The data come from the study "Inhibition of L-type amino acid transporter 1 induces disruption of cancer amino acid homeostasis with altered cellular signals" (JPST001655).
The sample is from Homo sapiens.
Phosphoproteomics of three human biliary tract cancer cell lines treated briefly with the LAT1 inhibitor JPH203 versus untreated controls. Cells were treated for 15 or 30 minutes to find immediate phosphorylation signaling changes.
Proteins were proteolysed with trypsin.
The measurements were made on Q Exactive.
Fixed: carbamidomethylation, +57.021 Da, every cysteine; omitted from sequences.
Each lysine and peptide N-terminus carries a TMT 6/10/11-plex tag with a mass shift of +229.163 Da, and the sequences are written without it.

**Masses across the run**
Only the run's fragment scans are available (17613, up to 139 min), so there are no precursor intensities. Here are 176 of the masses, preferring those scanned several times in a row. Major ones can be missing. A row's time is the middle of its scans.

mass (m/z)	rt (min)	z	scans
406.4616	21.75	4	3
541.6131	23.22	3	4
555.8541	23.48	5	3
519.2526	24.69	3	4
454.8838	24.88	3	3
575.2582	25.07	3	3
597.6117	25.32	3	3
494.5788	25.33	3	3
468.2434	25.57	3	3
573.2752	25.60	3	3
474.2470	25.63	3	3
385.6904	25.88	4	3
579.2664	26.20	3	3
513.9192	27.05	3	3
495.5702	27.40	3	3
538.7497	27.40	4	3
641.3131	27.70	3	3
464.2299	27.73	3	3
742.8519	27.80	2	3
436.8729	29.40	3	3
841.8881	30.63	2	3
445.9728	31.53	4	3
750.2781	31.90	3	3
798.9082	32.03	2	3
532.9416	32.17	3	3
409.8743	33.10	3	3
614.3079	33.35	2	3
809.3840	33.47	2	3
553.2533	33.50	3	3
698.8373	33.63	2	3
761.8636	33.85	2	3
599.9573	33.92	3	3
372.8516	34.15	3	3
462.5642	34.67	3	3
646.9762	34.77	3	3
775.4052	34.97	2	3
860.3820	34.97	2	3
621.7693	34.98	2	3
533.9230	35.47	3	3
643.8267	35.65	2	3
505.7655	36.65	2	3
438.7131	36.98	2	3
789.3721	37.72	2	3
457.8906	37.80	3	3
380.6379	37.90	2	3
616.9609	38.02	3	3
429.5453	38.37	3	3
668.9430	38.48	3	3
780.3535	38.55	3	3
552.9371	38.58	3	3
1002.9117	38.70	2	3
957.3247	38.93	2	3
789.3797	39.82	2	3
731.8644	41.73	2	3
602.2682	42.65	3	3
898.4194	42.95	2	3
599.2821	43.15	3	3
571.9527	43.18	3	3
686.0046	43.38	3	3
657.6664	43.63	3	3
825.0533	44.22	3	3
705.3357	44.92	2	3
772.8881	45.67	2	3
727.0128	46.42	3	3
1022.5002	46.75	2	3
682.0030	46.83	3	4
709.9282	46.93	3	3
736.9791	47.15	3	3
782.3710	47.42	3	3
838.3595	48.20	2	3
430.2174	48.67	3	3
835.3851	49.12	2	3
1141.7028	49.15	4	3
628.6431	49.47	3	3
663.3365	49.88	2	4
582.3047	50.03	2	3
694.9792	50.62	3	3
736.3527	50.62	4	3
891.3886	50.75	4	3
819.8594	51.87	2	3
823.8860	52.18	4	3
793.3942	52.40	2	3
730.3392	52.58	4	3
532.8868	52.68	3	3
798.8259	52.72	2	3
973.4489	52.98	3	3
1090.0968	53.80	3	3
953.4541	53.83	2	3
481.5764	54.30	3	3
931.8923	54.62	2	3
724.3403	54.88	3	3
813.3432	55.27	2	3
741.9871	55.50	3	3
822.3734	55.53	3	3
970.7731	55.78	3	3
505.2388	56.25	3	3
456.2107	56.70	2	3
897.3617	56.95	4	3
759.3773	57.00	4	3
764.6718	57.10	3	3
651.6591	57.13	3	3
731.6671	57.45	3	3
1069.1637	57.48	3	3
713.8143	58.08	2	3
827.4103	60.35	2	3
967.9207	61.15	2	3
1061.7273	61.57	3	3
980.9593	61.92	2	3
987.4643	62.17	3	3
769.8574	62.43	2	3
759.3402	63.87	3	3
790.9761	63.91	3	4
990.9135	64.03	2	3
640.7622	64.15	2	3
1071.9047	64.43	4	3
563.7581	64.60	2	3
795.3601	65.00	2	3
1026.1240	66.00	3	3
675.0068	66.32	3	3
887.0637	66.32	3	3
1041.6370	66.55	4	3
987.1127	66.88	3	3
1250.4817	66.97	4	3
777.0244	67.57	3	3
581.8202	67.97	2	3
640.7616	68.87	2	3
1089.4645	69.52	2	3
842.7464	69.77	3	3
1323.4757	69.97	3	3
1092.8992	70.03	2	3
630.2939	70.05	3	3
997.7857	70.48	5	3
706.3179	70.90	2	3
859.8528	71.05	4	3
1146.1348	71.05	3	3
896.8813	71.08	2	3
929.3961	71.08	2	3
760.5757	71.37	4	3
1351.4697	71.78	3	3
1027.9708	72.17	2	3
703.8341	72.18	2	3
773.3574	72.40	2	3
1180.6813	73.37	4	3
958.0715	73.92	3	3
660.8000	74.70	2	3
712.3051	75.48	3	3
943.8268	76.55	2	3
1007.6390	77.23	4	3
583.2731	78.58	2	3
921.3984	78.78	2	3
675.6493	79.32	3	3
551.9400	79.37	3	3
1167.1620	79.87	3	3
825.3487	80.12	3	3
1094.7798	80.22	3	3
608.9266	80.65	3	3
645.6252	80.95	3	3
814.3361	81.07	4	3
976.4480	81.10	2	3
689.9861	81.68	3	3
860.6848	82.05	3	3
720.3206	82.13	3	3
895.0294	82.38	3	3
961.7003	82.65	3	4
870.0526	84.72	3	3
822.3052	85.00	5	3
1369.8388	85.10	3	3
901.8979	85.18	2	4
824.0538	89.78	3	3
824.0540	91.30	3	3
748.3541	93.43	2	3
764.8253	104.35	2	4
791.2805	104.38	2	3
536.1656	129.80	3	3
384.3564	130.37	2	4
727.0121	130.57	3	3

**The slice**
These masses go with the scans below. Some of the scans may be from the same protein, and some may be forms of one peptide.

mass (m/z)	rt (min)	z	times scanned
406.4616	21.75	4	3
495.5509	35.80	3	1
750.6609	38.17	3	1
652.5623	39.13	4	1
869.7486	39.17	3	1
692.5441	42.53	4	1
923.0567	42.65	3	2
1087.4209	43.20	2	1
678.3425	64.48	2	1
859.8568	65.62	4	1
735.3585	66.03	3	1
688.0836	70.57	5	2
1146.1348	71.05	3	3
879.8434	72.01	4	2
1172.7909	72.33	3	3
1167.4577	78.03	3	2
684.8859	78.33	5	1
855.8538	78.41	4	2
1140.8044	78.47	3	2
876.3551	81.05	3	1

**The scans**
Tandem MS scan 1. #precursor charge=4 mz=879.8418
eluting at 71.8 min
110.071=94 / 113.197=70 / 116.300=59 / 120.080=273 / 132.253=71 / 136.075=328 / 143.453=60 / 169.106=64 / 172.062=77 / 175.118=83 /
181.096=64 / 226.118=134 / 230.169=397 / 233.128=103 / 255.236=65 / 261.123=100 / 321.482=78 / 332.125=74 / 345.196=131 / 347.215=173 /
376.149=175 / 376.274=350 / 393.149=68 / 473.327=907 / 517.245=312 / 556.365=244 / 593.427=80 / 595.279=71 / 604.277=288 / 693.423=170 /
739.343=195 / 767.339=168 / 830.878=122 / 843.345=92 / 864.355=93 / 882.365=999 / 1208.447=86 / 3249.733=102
Peak identities: 376.274 y1 | 473.327 y2 | 345.196 b1 | 517.245 b3 | 604.277 b4 | 767.339 b5 | 882.365 b6 | 556.365 y3-H3PO4 | 693.423 y4-H3PO4 | 347.215 y4-H3PO4++ | 864.355 b6-H2O | 739.343 a5 | 226.118 internal PQ | 233.128 internal PY-CO | 261.123 internal PY | 376.149 internal YDP | 110.071 imm. H | 120.080 imm. F | 136.075 imm. Y | 230.169 cleaved tag
Proposed sequence: DGDSYDPYDFS(ph)DT(ph)EEEM(ox)PQVHT(ph)PK
Confidence in the match: tentative, 40%
Other possibilities: DGDSYDPY(ph)DFS(ph)DTEEEM(ox)PQVHT(ph)PK [doubtful, 30%]; DGDSYDPY(ph)DFSDT(ph)EEEM(ox)PQVHT(ph)PK [doubtful, 20%]
Too few site-determining ions to place the modification firmly.

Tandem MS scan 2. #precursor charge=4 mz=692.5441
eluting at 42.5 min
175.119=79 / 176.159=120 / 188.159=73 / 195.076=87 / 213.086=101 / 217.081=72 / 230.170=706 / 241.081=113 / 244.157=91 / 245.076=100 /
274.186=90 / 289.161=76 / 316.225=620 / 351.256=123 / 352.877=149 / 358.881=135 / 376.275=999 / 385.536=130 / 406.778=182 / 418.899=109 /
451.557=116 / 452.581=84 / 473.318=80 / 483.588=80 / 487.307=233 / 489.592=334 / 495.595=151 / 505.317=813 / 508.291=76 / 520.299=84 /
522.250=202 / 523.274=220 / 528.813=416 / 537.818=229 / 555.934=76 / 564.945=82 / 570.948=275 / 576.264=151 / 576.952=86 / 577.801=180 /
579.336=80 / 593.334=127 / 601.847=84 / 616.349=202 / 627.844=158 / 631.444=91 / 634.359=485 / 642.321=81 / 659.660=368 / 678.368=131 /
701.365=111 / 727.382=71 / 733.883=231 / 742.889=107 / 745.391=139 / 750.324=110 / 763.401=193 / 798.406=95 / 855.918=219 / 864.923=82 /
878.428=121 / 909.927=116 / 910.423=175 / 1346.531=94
Peak identities: 376.275 y1 | 505.317 y2 | 634.359 y3 | 763.401 y4 | 878.428 y5 | 577.801 b5++ | 385.536 b5+++ | 642.321 b6++ | 487.307 y2-H2O | 244.157 y2-H2O++ | 616.349 y3-H2O | 745.391 y4-H2O | 406.778 b3-H3PO4++ | 528.813 b5-H3PO4++ | 593.334 b6-H3PO4++ | 230.170 cleaved tag
Proposed sequence: KRS(ph)EDES(ph)ET(ph)EDEEEK
Confidence in the match: fairly confident, 95%

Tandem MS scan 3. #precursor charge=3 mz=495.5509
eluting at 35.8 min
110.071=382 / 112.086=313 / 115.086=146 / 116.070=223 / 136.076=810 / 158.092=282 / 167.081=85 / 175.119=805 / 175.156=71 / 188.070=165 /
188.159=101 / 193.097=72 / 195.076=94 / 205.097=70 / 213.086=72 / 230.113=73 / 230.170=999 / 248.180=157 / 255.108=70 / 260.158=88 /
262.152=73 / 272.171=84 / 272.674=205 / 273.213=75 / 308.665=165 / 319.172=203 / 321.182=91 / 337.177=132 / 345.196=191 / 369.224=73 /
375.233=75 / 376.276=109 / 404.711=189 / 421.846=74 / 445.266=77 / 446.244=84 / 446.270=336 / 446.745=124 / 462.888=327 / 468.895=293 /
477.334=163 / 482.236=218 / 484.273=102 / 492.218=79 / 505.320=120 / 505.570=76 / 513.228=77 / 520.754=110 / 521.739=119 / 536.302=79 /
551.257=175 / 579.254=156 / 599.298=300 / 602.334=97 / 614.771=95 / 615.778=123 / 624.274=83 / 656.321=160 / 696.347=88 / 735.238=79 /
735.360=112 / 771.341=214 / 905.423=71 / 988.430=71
Peak identities: 175.119 y1 | 262.152 y2 | 319.172 y3 | 482.236 y4 | 345.196 b1 | 308.665 b3++ | 337.177 b4++ | 158.092 y1-NH3 | 551.257 y5-H3PO4 | 771.341 y7-H3PO4 | 521.739 y9-H3PO4++ | 484.273 b2-NH3 | 599.298 b3-NH3 | 656.321 b4-NH3 | 905.423 b6-H3PO4 | 462.888 parent-H3PO4+++ | 492.218 internal RDGY | 112.086 imm. R-NH3 | 136.076 imm. Y | 230.170 cleaved tag
Proposed sequence: DRDGYS(ph)YGSR
Confidence in the match: confident, 99%

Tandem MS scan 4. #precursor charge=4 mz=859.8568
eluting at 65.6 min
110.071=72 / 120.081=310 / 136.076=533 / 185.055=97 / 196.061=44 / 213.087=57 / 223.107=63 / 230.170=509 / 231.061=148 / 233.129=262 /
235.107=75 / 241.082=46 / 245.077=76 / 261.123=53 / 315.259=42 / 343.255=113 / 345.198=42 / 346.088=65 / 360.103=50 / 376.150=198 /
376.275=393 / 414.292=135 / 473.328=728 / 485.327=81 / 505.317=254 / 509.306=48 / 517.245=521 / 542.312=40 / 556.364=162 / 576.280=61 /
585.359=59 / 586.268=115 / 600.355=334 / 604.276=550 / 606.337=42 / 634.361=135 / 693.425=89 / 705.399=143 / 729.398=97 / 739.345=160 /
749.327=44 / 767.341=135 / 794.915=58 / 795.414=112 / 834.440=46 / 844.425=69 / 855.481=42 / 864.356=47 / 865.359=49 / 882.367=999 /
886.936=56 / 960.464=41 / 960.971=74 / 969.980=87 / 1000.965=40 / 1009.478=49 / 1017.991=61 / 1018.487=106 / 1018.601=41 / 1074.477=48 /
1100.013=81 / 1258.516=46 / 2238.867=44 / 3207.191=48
Peak identities: 376.275 y1 | 473.328 y2 | 345.198 b1 | 517.245 b3 | 604.276 b4 | 767.341 b5 | 882.367 b6 | 556.364 y3-H3PO4 | 693.425 y4-H3PO4 | 509.306 y7-H3PO4++ | 586.268 b4-H2O | 749.327 b5-H2O | 864.356 b6-H2O | 576.280 a4 | 739.345 a5 | 213.087 internal DP | 235.107 internal FS | 376.150 internal YDP | 110.071 imm. H | 120.081 imm. F | 136.076 imm. Y | 230.170 cleaved tag | 865.359 b6-H2O isotope
Proposed sequence: DGDSYDPY(ph)DFSDTEEEM(ox)PQVHT(ph)PK
Confidence in the match: doubtful, 35%
Other possibilities: DGDSYDPYDFS(ph)DTEEEM(ox)PQVHT(ph)PK [doubtful, 30%]; DGDSYDPYDFSDT(ph)EEEM(ox)PQVHT(ph)PK [doubtful, 25%]
Too few site-determining ions to place the modification firmly.

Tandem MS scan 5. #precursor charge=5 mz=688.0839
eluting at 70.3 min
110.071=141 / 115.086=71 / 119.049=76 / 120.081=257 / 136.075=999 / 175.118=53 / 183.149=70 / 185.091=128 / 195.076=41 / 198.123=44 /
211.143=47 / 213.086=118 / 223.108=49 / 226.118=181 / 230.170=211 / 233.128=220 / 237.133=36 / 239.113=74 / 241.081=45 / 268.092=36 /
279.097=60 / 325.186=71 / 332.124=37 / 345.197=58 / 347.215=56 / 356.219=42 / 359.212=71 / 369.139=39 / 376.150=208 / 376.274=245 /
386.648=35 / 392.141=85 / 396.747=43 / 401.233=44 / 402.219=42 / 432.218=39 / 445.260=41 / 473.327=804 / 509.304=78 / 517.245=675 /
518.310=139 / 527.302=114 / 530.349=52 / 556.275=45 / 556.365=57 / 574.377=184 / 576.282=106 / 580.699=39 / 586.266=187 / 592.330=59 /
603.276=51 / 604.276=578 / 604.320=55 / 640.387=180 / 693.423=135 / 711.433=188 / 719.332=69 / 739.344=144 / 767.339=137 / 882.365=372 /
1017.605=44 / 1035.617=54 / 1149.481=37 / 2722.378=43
Peak identities: 376.274 y1 | 473.327 y2 | 574.377 y3 | 711.433 y4 | 356.219 y4++ | 1035.617 y7 | 518.310 y7++ | 345.197 b1 | 402.219 b2 | 517.245 b3 | 604.276 b4 | 767.339 b5 | 882.365 b6 | 556.365 y3-H2O | 693.423 y4-H2O | 347.215 y4-H2O++ | 396.747 y5-H2O++ | 1017.605 y7-H2O | 509.304 y7-H2O++ | 586.266 b4-H2O | 576.282 a4 | 739.344 a5 | 185.091 internal DP-CO | 198.123 internal PQ-CO | 213.086 internal DP | 226.118 internal PQ | 237.133 internal VH | 239.113 internal HT | 279.097 internal YD | 325.186 internal PQV | 376.150 internal YDP | 110.071 imm. H | 120.081 imm. F | 136.075 imm. Y | 230.170 cleaved tag
Proposed sequence: DGDSYDPYDFS(ph)DT(ph)EEEM(ox)PQVHTPK
Confidence in the match: doubtful, 35%
Other possibilities: DGDSYDPY(ph)DFS(ph)DTEEEM(ox)PQVHTPK [doubtful, 35%]; DGDSYDPY(ph)DFSDT(ph)EEEM(ox)PQVHTPK [doubtful, 20%]
Too few site-determining ions to place the modification firmly.

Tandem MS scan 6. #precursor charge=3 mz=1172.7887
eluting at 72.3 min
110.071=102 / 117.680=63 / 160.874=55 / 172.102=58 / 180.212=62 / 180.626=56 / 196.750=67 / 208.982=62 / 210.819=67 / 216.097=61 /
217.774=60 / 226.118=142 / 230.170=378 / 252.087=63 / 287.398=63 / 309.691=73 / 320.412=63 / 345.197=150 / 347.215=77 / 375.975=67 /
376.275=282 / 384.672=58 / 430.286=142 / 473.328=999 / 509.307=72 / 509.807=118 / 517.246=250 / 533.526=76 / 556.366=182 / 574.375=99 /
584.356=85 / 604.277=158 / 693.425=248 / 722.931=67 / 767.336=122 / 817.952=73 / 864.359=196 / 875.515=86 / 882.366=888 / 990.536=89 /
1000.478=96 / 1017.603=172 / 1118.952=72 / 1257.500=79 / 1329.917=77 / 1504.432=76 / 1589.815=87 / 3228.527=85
Peak identities: 376.275 y1 | 473.328 y2 | 345.197 b1 | 517.246 b3 | 604.277 b4 | 767.336 b5 | 882.366 b6 | 1257.500 b9 | 556.366 y3-H3PO4 | 693.425 y4-H3PO4 | 347.215 y4-H3PO4++ | 1017.603 y7-H3PO4 | 509.307 y7-H3PO4++ | 864.359 b6-H2O | 226.118 internal PQ | 110.071 imm. H | 230.170 cleaved tag
Proposed sequence: DGDSYDPYDFS(ph)DT(ph)EEEM(ox)PQVHT(ph)PK
Confidence in the match: leaning, 75%

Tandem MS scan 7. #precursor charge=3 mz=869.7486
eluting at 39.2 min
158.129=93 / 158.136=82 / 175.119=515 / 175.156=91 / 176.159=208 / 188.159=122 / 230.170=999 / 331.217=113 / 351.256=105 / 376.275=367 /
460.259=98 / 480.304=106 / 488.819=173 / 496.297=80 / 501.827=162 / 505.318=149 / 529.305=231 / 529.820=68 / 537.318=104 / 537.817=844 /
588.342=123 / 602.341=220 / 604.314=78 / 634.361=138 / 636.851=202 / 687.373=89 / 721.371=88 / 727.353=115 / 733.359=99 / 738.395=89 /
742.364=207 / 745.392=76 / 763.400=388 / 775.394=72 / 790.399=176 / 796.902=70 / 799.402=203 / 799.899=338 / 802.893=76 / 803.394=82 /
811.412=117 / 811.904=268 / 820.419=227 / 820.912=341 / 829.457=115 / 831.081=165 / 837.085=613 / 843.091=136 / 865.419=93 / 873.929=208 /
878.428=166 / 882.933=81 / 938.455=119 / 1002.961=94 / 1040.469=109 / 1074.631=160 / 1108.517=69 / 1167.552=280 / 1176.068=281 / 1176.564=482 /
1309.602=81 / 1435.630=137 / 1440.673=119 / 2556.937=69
Against scan 2, this peptide measures about 159.92 Da lighter. Recurring here: scan 2's y1, y2, y3, y4 and y5.
Peak identities: 376.275 y1 | 505.318 y2 | 634.361 y3 | 763.400 y4 | 878.428 y5 | 1108.517 y7 | 480.304 b4++ | 1074.631 b5 | 537.817 b5++ | 602.341 b6++ | 745.392 y4-H2O | 1435.630 y10-H3PO4 | 529.305 b5-NH3++ | 636.851 b7-H3PO4++ | 873.929 b11-H3PO4++ | 938.455 b12-H3PO4++ | 1002.961 b13-H3PO4++ | 837.085 parent-H3PO4+++ | 230.170 cleaved tag
Proposed sequence: KRSEDES(ph)ETEDEEEK
Confidence in the match: confident, 99%

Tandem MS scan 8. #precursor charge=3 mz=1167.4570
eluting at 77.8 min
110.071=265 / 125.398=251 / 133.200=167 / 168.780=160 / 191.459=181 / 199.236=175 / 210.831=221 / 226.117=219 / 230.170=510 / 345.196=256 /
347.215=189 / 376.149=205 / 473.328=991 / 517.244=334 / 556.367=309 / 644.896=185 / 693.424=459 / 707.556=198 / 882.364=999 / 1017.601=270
Peak identities: 473.328 y2 | 345.196 b1 | 517.244 b3 | 882.364 b6 | 556.367 y3-H3PO4 | 693.424 y4-H3PO4 | 347.215 y4-H3PO4++ | 1017.601 y7-H3PO4 | 226.117 internal PQ | 376.149 internal YDP | 110.071 imm. H | 230.170 cleaved tag
Proposed sequence: DGDSYDPYDFS(ph)DT(ph)EEEMPQVHT(ph)PK
Confidence in the match: doubtful, 35%
Other possibilities: DGDSYDPY(ph)DFS(ph)DTEEEMPQVHT(ph)PK [doubtful, 30%]; DGDSYDPY(ph)DFSDT(ph)EEEMPQVHT(ph)PK [doubtful, 20%]
Too few site-determining ions to place the modification firmly.

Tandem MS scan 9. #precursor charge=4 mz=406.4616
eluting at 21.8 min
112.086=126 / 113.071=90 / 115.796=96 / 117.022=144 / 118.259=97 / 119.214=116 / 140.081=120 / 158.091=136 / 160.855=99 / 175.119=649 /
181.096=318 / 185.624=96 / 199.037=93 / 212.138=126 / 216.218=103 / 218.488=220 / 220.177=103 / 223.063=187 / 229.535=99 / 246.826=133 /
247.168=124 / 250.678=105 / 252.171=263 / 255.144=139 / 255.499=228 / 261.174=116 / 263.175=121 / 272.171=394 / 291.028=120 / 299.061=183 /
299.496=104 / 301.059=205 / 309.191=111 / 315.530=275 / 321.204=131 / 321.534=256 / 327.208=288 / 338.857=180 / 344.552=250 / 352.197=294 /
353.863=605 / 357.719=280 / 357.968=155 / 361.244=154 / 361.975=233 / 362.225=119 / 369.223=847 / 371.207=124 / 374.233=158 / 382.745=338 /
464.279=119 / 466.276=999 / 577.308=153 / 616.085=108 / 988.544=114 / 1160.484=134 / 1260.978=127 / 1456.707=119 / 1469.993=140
Peak identities: no ion series assigned
Proposed sequence: no reliable match

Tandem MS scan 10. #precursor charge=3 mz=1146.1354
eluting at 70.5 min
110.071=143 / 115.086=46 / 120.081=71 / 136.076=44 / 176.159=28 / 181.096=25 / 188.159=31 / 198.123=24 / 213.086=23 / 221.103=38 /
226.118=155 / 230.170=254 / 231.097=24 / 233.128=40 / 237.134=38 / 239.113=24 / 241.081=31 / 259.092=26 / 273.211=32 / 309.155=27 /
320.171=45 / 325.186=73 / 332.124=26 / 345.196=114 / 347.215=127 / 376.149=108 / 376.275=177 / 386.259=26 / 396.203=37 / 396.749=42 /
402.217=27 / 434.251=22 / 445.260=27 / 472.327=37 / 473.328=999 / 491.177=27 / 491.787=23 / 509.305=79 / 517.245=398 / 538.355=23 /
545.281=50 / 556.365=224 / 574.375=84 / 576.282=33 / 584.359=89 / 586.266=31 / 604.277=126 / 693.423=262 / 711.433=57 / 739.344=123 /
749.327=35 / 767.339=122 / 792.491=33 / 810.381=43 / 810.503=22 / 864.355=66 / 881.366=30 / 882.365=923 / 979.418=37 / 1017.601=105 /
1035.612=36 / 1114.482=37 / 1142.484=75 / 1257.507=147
Peak identities: 376.275 y1 | 473.328 y2 | 396.203 y4++ | 345.196 b1 | 402.217 b2 | 517.245 b3 | 604.277 b4 | 767.339 b5 | 882.365 b6 | 979.418 b7 | 1142.484 b8 | 1257.507 b9 | 556.365 y3-H3PO4 | 693.423 y4-H3PO4 | 347.215 y4-H3PO4++ | 792.491 y5-H3PO4 | 396.749 y5-H3PO4++ | 1017.601 y7-H3PO4 | 509.305 y7-H3PO4++ | 586.266 b4-H2O | 749.327 b5-H2O | 864.355 b6-H2O | 576.282 a4 | 739.344 a5 | 1114.482 a8 | 198.123 internal PQ-CO | 213.086 internal DP | 226.118 internal PQ | 231.097 internal TE | 237.134 internal VH | 241.081 internal EE-H2O | 259.092 internal EE | 325.186 internal PQV | 376.149 internal YDP | 491.177 internal DPYD | 110.071 imm. H | 120.081 imm. F | 136.076 imm. Y | 230.170 cleaved tag
Proposed sequence: DGDSYDPYDFS(ph)DTEEEM(ox)PQVHT(ph)PK
Confidence in the match: tentative, 45%
Other possibilities: DGDSYDPYDFSDT(ph)EEEM(ox)PQVHT(ph)PK [doubtful, 35%]; DGDSYDPYDFS(ph)DT(ph)EEEM(ox)PQVHTPK [doubtful, 15%]
Too few site-determining ions to place the modification firmly.

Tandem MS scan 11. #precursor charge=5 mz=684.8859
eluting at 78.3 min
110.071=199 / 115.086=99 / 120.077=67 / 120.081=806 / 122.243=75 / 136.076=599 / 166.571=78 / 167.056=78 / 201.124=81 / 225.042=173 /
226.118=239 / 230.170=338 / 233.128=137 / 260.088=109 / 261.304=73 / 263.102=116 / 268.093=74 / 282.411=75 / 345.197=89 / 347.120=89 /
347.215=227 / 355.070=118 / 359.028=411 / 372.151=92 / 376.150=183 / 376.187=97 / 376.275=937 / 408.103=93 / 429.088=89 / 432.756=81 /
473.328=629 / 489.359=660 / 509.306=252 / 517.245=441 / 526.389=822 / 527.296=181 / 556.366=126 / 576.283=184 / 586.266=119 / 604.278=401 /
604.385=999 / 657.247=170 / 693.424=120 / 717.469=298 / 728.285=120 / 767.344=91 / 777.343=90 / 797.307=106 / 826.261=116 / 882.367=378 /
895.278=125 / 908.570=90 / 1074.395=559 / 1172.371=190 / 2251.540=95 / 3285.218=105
Peak identities: 376.275 y1 | 473.328 y2 | 345.197 b1 | 517.245 b3 | 604.278 b4 | 767.344 b5 | 882.367 b6 | 556.366 y3-H3PO4 | 693.424 y4-H3PO4 | 347.215 y4-H3PO4++ | 509.306 y7-H3PO4++ | 586.266 b4-H2O | 576.283 a4 | 226.118 internal PQ | 260.088 internal GDS | 263.102 internal DF | 376.150 internal YDP | 110.071 imm. H | 120.081 imm. F | 136.076 imm. Y | 230.170 cleaved tag
Proposed sequence: DGDSYDPY(ph)DFSDTEEEMPQVHT(ph)PK
Confidence in the match: tentative, 45%
Other possibilities: DGDSYDPYDFS(ph)DTEEEMPQVHT(ph)PK [doubtful, 25%]; DGDSYDPYDFSDT(ph)EEEMPQVHT(ph)PK [doubtful, 20%]
Too few site-determining ions to place the modification firmly.

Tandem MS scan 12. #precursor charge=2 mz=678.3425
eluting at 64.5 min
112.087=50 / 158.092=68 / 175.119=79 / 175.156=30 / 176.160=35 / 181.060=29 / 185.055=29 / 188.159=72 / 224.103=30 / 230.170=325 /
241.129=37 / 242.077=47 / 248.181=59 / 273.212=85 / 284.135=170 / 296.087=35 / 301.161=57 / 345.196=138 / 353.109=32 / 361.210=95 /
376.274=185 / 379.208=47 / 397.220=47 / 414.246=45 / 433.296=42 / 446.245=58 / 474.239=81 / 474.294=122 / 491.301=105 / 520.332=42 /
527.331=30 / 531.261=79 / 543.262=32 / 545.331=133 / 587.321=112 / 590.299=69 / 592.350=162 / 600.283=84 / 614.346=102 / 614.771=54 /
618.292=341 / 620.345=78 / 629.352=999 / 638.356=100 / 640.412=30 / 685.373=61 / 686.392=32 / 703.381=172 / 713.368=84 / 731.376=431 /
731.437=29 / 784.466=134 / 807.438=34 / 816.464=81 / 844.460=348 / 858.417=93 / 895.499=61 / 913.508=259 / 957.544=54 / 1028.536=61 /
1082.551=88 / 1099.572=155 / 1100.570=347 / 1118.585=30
Peak identities: 175.119 y1 | 345.196 b1 | 474.239 b2 | 531.261 b3 | 618.292 b4 | 731.376 b5 | 844.460 b6 | 957.544 b7 | 158.092 y1-NH3 | 301.161 y3-H3PO4 | 414.246 y4-H3PO4 | 527.331 y5-H3PO4 | 640.412 y6-H3PO4 | 784.466 y8-H3PO4 | 913.508 y9-H3PO4 | 600.283 b4-H2O | 713.368 b5-H2O | 446.245 a2 | 590.299 a4 | 703.381 a5 | 816.464 a6 | 629.352 parent-H3PO4++ | 112.087 imm. R-NH3 | 230.170 cleaved tag
Proposed sequence: DEGSLLLGS(ph)R
Confidence in the match: confident, 99%

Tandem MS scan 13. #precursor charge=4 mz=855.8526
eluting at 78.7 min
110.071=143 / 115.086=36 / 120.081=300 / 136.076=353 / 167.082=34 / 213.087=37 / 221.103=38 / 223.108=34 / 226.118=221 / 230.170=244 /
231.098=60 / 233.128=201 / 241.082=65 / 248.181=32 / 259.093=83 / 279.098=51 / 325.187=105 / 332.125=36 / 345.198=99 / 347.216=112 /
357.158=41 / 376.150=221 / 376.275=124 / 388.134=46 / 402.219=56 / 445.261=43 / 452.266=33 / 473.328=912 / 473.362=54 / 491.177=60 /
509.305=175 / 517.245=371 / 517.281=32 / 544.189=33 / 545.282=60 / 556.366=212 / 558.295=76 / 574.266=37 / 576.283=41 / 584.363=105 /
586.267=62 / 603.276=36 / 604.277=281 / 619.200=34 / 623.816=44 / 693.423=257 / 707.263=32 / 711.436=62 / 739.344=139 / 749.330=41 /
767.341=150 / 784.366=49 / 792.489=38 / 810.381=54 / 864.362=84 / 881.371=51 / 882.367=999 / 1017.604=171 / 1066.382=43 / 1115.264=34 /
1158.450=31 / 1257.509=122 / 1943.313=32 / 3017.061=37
Peak identities: 376.275 y1 | 473.328 y2 | 558.295 y7++ | 623.816 y8++ | 345.198 b1 | 402.219 b2 | 517.245 b3 | 604.277 b4 | 767.341 b5 | 882.367 b6 | 1257.509 b9 | 556.366 y3-H3PO4 | 693.423 y4-H3PO4 | 347.216 y4-H3PO4++ | 792.489 y5-H3PO4 | 1017.604 y7-H3PO4 | 509.305 y7-H3PO4++ | 586.267 b4-H2O | 749.330 b5-H2O | 864.362 b6-H2O | 576.283 a4 | 739.344 a5 | 213.087 internal DP | 226.118 internal PQ | 231.098 internal TE | 241.082 internal EE-H2O | 259.093 internal EE | 279.098 internal YD | 325.187 internal PQV | 357.158 internal MPQ | 376.150 internal YDP | 388.134 internal EEE | 491.177 internal DPYD | 110.071 imm. H | 120.081 imm. F | 136.076 imm. Y | 230.170 cleaved tag
Proposed sequence: DGDSYDPYDFS(ph)DTEEEMPQVHT(ph)PK
Confidence in the match: tentative, 55%
Other possibilities: DGDSYDPYDFSDT(ph)EEEMPQVHT(ph)PK [tentative, 45%]
Too few site-determining ions to place the modification firmly.

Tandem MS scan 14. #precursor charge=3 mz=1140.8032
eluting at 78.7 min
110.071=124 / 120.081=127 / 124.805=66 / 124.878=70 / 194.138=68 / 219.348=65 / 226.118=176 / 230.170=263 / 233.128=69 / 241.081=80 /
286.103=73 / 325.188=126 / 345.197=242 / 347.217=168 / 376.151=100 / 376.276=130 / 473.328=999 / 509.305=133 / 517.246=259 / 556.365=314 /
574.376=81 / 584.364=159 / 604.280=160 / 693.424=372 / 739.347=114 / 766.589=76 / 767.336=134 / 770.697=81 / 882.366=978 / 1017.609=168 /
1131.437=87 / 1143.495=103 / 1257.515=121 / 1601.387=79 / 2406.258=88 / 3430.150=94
Peak identities: 376.276 y1 | 473.328 y2 | 345.197 b1 | 517.246 b3 | 604.280 b4 | 767.336 b5 | 882.366 b6 | 1257.515 b9 | 556.365 y3-H3PO4 | 693.424 y4-H3PO4 | 347.217 y4-H3PO4++ | 1017.609 y7-H3PO4 | 509.305 y7-H3PO4++ | 1131.437 y16-NH3++ | 739.347 a5 | 226.118 internal PQ | 325.188 internal PQV | 376.151 internal YDP | 110.071 imm. H | 120.081 imm. F | 230.170 cleaved tag
Proposed sequence: DGDSYDPYDFS(ph)DTEEEMPQVHT(ph)PK
Confidence in the match: tentative, 50%
Other possibilities: DGDSYDPYDFSDT(ph)EEEMPQVHT(ph)PK [doubtful, 35%]
Too few site-determining ions to place the modification firmly.

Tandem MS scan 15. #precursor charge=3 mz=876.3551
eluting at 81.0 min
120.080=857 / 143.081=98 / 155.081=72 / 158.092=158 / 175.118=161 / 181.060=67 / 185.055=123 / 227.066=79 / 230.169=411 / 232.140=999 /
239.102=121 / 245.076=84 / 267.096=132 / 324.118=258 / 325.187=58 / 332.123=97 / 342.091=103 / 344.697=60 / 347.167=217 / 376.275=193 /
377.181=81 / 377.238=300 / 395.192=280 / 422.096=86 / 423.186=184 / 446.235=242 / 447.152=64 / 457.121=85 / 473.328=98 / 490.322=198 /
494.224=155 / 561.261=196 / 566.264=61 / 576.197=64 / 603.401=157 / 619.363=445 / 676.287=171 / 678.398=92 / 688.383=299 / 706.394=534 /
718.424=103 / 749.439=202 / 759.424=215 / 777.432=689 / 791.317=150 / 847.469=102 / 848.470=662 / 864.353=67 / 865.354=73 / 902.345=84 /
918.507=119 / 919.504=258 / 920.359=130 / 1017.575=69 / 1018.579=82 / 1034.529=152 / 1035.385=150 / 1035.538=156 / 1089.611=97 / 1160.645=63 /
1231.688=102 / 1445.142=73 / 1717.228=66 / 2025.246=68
Peak identities: 175.118 y1 | 232.140 y2 | 347.167 y3 | 446.235 y4 | 561.261 y5 | 676.287 y6 | 791.317 y7 | 920.359 y8 | 1035.385 y9 | 377.238 b1 | 490.322 b2 | 619.363 b3 | 706.394 b4 | 777.432 b5 | 848.470 b6 | 919.504 b7 | 1034.529 b8 | 158.092 y1-NH3 | 902.345 y8-H2O | 688.383 b4-H2O | 759.424 b5-H2O | 678.398 a4 | 749.439 a5 | 143.081 internal AA | 227.066 internal DE-H2O | 245.076 internal DE | 120.080 imm. F | 230.169 cleaved tag | 1035.538 b8 isotope
Proposed sequence: FLESAAADFS(ph)DEDEDDDVDGR
Confidence in the match: confident, 99%

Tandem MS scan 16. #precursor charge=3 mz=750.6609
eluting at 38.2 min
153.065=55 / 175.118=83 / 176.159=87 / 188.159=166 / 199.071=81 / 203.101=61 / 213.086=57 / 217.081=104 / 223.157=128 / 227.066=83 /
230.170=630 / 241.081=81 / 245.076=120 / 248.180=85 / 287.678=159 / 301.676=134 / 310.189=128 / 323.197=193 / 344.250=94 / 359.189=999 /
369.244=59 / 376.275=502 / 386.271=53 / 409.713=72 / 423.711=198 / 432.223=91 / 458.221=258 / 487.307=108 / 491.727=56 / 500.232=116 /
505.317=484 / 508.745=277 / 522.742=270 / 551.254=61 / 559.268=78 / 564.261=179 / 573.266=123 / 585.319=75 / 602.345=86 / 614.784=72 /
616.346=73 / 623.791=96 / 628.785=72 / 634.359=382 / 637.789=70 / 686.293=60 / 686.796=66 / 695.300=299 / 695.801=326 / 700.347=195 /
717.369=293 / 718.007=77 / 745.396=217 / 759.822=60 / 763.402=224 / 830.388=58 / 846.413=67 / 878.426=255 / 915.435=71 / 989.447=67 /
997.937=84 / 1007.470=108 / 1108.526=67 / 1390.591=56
Against scan 7, the neutral mass is about 357.26 Da lighter. The peaks in common include that scan's y1, y2, y3, y4, y5 and y7. Moved by the same mass, divided by the ion's charge: scan 7's b4++ to 301.676 (b3++ here), b5 to 717.369 (b4 here), b5++ to 359.189 (b4++ here), b6++ to 423.711 (b5++ here).
Peak identities: 376.275 y1 | 505.317 y2 | 634.359 y3 | 763.402 y4 | 878.426 y5 | 1007.470 y6 | 1108.526 y7 | 386.271 b1 | 602.345 b3 | 301.676 b3++ | 717.369 b4 | 359.189 b4++ | 846.413 b5 | 423.711 b5++ | 487.307 y2-H2O | 616.346 y3-H2O | 745.396 y4-H2O | 585.319 b3-NH3 | 700.347 b4-NH3 | 915.435 b6-H3PO4 | 458.221 b6-H3PO4++ | 522.742 b7-H3PO4++ | 573.266 b8-H3PO4++ | 637.789 b9-H3PO4++ | 695.300 b10-H3PO4++ | 759.822 b11-H3PO4++ | 718.007 parent-H3PO4+++ | 199.071 internal SE-H2O | 217.081 internal SE | 227.066 internal ED-H2O | 245.076 internal ED | 230.170 cleaved tag | 695.801 b10-H3PO4++ isotope
Proposed sequence: RSEDES(ph)ETEDEEEK
Confidence in the match: confident, 99%

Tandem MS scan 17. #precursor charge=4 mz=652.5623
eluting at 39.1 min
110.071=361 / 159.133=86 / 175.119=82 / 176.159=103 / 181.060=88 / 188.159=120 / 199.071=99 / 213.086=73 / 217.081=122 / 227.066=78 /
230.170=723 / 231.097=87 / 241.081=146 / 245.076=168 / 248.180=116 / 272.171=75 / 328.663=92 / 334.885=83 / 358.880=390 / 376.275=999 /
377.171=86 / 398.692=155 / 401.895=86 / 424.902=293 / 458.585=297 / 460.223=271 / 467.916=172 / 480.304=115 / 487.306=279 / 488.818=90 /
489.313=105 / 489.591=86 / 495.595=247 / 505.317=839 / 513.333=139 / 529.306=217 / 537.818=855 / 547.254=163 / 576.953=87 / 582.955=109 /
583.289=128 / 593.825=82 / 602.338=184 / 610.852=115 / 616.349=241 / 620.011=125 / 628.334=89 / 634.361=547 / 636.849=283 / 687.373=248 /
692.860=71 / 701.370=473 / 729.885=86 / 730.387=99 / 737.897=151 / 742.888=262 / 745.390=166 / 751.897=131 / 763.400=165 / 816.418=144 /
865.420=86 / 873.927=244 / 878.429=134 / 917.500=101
The same neutral mass as scan 7, in a different charge state and at about the same time. Shared peaks include that scan's b4++, b5++, b6++, y1, y2, y3, y4 and y5.
Peak identities: 376.275 y1 | 505.317 y2 | 634.361 y3 | 763.400 y4 | 878.429 y5 | 480.304 b4++ | 537.818 b5++ | 358.880 b5+++ | 602.338 b6++ | 401.895 b6+++ | 487.306 y2-H2O | 616.349 y3-H2O | 745.390 y4-H2O | 529.306 b5-NH3++ | 593.825 b6-NH3++ | 636.849 b7-H3PO4++ | 701.370 b8-H3PO4++ | 751.897 b9-H3PO4++ | 816.418 b10-H3PO4++ | 873.927 b11-H3PO4++ | 199.071 internal SE-H2O | 213.086 internal ET-H2O | 217.081 internal SE | 227.066 internal ED-H2O | 231.097 internal ET | 245.076 internal ED | 230.170 cleaved tag
Proposed sequence: KRSEDES(ph)ETEDEEEK
Confidence in the match: confident, 99%

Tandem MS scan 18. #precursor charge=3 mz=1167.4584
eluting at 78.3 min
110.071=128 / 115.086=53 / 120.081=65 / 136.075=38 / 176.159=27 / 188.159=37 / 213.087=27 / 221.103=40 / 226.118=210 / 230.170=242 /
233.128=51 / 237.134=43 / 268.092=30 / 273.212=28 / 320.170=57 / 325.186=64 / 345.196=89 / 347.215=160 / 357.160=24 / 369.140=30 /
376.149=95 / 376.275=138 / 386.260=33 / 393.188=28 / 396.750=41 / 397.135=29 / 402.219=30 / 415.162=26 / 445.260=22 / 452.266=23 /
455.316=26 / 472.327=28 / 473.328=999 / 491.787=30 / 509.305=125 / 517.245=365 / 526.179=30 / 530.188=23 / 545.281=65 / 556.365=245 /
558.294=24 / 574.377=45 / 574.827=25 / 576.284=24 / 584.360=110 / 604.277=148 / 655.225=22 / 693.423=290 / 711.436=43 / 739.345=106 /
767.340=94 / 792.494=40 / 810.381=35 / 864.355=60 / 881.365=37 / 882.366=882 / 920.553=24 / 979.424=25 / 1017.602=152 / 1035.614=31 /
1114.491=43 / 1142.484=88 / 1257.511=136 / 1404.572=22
Peak identities: no ion series assigned
Proposed sequence: no confident match

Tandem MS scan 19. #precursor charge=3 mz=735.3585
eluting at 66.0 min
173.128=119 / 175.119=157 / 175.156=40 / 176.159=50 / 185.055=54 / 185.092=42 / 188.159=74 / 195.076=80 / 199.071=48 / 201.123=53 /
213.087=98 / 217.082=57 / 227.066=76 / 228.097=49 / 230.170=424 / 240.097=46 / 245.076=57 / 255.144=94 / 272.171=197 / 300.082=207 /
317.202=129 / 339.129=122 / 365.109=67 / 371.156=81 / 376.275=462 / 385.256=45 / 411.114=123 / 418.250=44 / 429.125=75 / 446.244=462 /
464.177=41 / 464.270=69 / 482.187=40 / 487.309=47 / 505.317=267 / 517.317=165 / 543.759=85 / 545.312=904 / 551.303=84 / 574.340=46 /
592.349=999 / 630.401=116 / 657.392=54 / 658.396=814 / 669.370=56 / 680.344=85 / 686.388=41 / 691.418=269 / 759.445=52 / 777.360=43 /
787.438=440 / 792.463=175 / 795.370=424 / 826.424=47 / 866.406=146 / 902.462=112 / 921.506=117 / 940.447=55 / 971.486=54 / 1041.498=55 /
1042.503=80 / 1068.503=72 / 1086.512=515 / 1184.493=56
Peak identities: 376.275 y1 | 505.317 y2 | 592.349 y3 | 691.418 y4 | 792.463 y5 | 921.506 y6 | 317.202 b1 | 446.244 b2 | 545.312 b3 | 658.396 b4 | 787.438 b5 | 902.462 b6 | 1184.493 b8 | 487.309 y2-H2O | 574.340 y3-H2O | 971.486 b7-H3PO4 | 1086.512 b8-H3PO4 | 418.250 a2 | 517.317 a3 | 630.401 a4 | 759.445 a5 | 173.128 internal TV-CO | 199.071 internal SE-H2O | 201.123 internal TV | 217.082 internal SE | 227.066 internal ED-H2O | 245.076 internal ED | 230.170 cleaved tag
Proposed sequence: SEVIEDS(ph)DVETVSEK
Confidence in the match: confident, 99%

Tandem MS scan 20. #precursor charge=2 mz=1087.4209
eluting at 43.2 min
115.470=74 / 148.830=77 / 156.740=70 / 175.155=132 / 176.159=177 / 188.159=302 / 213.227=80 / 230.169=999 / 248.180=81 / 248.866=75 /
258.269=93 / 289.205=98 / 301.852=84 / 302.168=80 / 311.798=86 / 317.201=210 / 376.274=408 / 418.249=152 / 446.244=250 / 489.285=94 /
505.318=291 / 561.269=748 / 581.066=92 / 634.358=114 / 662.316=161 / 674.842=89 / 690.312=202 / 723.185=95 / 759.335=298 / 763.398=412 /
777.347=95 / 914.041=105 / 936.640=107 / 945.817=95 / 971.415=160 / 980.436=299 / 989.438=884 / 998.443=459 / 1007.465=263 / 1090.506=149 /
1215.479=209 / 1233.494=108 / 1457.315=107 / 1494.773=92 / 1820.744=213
Relative to scan 16, this peptide measures about 76.13 Da lighter. Shared peaks include scan 16's y1, y2, y3, y4 and y6.
Peak identities: 376.274 y1 | 505.318 y2 | 634.358 y3 | 763.398 y4 | 1007.465 y6 | 317.201 b1 | 446.244 b2 | 561.269 b3 | 690.312 b4 | 1090.506 y7-H3PO4 | 759.335 b5-H3PO4 | 289.205 a1 | 418.249 a2 | 662.316 a4 | 230.169 cleaved tag
Proposed sequence: SEDES(ph)ET(ph)EDEEEK
Confidence in the match: confident, 99%

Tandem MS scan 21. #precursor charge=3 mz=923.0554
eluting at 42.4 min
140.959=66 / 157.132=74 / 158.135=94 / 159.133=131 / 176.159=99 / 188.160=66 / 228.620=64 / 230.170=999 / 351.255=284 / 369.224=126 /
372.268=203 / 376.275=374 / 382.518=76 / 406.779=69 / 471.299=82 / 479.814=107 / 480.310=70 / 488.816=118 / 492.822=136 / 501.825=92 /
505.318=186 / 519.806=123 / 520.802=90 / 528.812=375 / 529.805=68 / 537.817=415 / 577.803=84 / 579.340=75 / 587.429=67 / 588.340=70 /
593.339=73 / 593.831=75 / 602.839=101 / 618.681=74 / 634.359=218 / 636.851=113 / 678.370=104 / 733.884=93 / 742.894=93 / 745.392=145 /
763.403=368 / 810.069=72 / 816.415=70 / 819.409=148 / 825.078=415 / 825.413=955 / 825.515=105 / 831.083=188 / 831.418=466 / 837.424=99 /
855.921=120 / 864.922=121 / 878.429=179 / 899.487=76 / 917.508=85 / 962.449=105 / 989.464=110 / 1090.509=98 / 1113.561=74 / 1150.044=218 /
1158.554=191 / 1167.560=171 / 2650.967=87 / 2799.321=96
The same neutral mass as scan 2, in a different charge state and at about the same time. Shared peaks include scan 2's b5++, y1, y2, y3, y4 and y5.
Peak identities: 376.275 y1 | 505.318 y2 | 634.359 y3 | 763.403 y4 | 878.429 y5 | 587.429 b1 | 372.268 b2++ | 577.803 b5++ | 745.392 y4-H2O | 989.464 y6-H2O | 1090.509 y7-H3PO4 | 406.779 b3-H3PO4++ | 471.299 b4-H3PO4++ | 528.812 b5-H3PO4++ | 593.339 b6-H3PO4++ | 230.170 cleaved tag
Proposed sequence: KRS(ph)EDES(ph)ET(ph)EDEEEK
Confidence in the match: confident, 98%

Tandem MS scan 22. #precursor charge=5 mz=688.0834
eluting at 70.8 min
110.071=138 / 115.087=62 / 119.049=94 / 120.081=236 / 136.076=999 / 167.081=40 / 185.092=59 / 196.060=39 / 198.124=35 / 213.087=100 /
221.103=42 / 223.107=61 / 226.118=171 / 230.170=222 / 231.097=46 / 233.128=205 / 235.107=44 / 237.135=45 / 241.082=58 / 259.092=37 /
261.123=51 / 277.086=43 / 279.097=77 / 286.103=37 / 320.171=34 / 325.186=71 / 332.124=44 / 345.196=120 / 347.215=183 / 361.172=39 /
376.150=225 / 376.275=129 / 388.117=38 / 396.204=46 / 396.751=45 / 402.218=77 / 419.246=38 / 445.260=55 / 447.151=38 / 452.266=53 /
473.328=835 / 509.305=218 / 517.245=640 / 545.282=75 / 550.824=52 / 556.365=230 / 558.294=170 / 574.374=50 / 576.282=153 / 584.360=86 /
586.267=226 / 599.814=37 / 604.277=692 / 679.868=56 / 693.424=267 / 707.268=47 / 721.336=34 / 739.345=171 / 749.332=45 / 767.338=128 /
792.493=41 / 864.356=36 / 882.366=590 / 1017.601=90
Peak identities: 376.275 y1 | 473.328 y2 | 396.204 y4++ | 558.294 y7++ | 345.196 b1 | 402.218 b2 | 517.245 b3 | 604.277 b4 | 767.338 b5 | 882.366 b6 | 556.365 y3-H3PO4 | 693.424 y4-H3PO4 | 347.215 y4-H3PO4++ | 792.493 y5-H3PO4 | 396.751 y5-H3PO4++ | 1017.601 y7-H3PO4 | 509.305 y7-H3PO4++ | 586.267 b4-H2O | 749.332 b5-H2O | 864.356 b6-H2O | 576.282 a4 | 739.345 a5 | 185.092 internal DP-CO | 198.124 internal PQ-CO | 213.087 internal DP | 226.118 internal PQ | 231.097 internal TE | 235.107 internal FS | 237.135 internal VH | 241.082 internal EE-H2O | 259.092 internal EE | 277.086 internal EM(ox) | 279.097 internal YD | 325.186 internal PQV | 376.150 internal YDP | 110.071 imm. H | 120.081 imm. F | 136.076 imm. Y | 230.170 cleaved tag
Proposed sequence: DGDSYDPY(ph)DFSDTEEEM(ox)PQVHT(ph)PK
Confidence in the match: tentative, 45%
Other possibilities: DGDSYDPYDFS(ph)DTEEEM(ox)PQVHT(ph)PK [doubtful, 30%]; DGDSYDPYDFSDT(ph)EEEM(ox)PQVHT(ph)PK [doubtful, 20%]
Too few site-determining ions to place the modification firmly.

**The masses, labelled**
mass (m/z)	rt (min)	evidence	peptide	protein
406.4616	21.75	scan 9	unlabelled	-
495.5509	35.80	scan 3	DRDGYS(ph)YGSR	SRSF6
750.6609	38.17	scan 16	RSEDES(ph)ETEDEEEK	MCM3
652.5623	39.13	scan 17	KRSEDES(ph)ETEDEEEK	MCM3
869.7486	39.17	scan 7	KRSEDES(ph)ETEDEEEK	MCM3
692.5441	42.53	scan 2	KRS(ph)EDES(ph)ET(ph)EDEEEK	MCM3
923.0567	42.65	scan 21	KRS(ph)EDES(ph)ET(ph)EDEEEK	MCM3
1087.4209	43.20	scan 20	SEDES(ph)ET(ph)EDEEEK	MCM3
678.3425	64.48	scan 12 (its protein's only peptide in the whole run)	DEGSLLLGS(ph)R	LRRC41 (rests on one peptide)
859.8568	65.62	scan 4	DGDSYDPY(ph)DFSDTEEEM(ox)PQVHT(ph)PK (site uncertain)	MCM3
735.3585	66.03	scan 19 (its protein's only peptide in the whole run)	SEVIEDS(ph)DVETVSEK	ESCO2 (rests on one peptide)
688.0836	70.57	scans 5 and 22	DGDSYDPY(ph)DFSDTEEEM(ox)PQVHT(ph)PK (site uncertain)	MCM3
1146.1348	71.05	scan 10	DGDSYDPYDFS(ph)DTEEEM(ox)PQVHT(ph)PK (site uncertain)	MCM3
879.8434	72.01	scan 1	DGDSYDPYDFS(ph)DT(ph)EEEM(ox)PQVHT(ph)PK (site uncertain)	MCM3
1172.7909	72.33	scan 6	DGDSYDPYDFS(ph)DT(ph)EEEM(ox)PQVHT(ph)PK (uncertain)	MCM3, if the peptide is right
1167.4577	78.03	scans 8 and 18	DGDSYDPYDFS(ph)DT(ph)EEEMPQVHT(ph)PK (site uncertain)	MCM3
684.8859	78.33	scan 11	DGDSYDPY(ph)DFSDTEEEMPQVHT(ph)PK (site uncertain)	MCM3
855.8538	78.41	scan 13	DGDSYDPYDFS(ph)DTEEEMPQVHT(ph)PK (site uncertain)	MCM3
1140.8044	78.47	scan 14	DGDSYDPYDFS(ph)DTEEEMPQVHT(ph)PK (site uncertain)	MCM3
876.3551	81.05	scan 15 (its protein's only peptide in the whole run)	FLESAAADFS(ph)DEDEDDDVDGR	STRN (rests on one peptide)

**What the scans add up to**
- Scans 1, 2, 4, 5, 7, 8, 10, 11, 13, 14, 16, 17, 20, 21 and 22: 4 peptides of DNA replication licensing factor MCM3 (MCM3, P25205). These scans cover residues 666-680 and 701-724 of its 808 residues. Scan 6 may belong here too.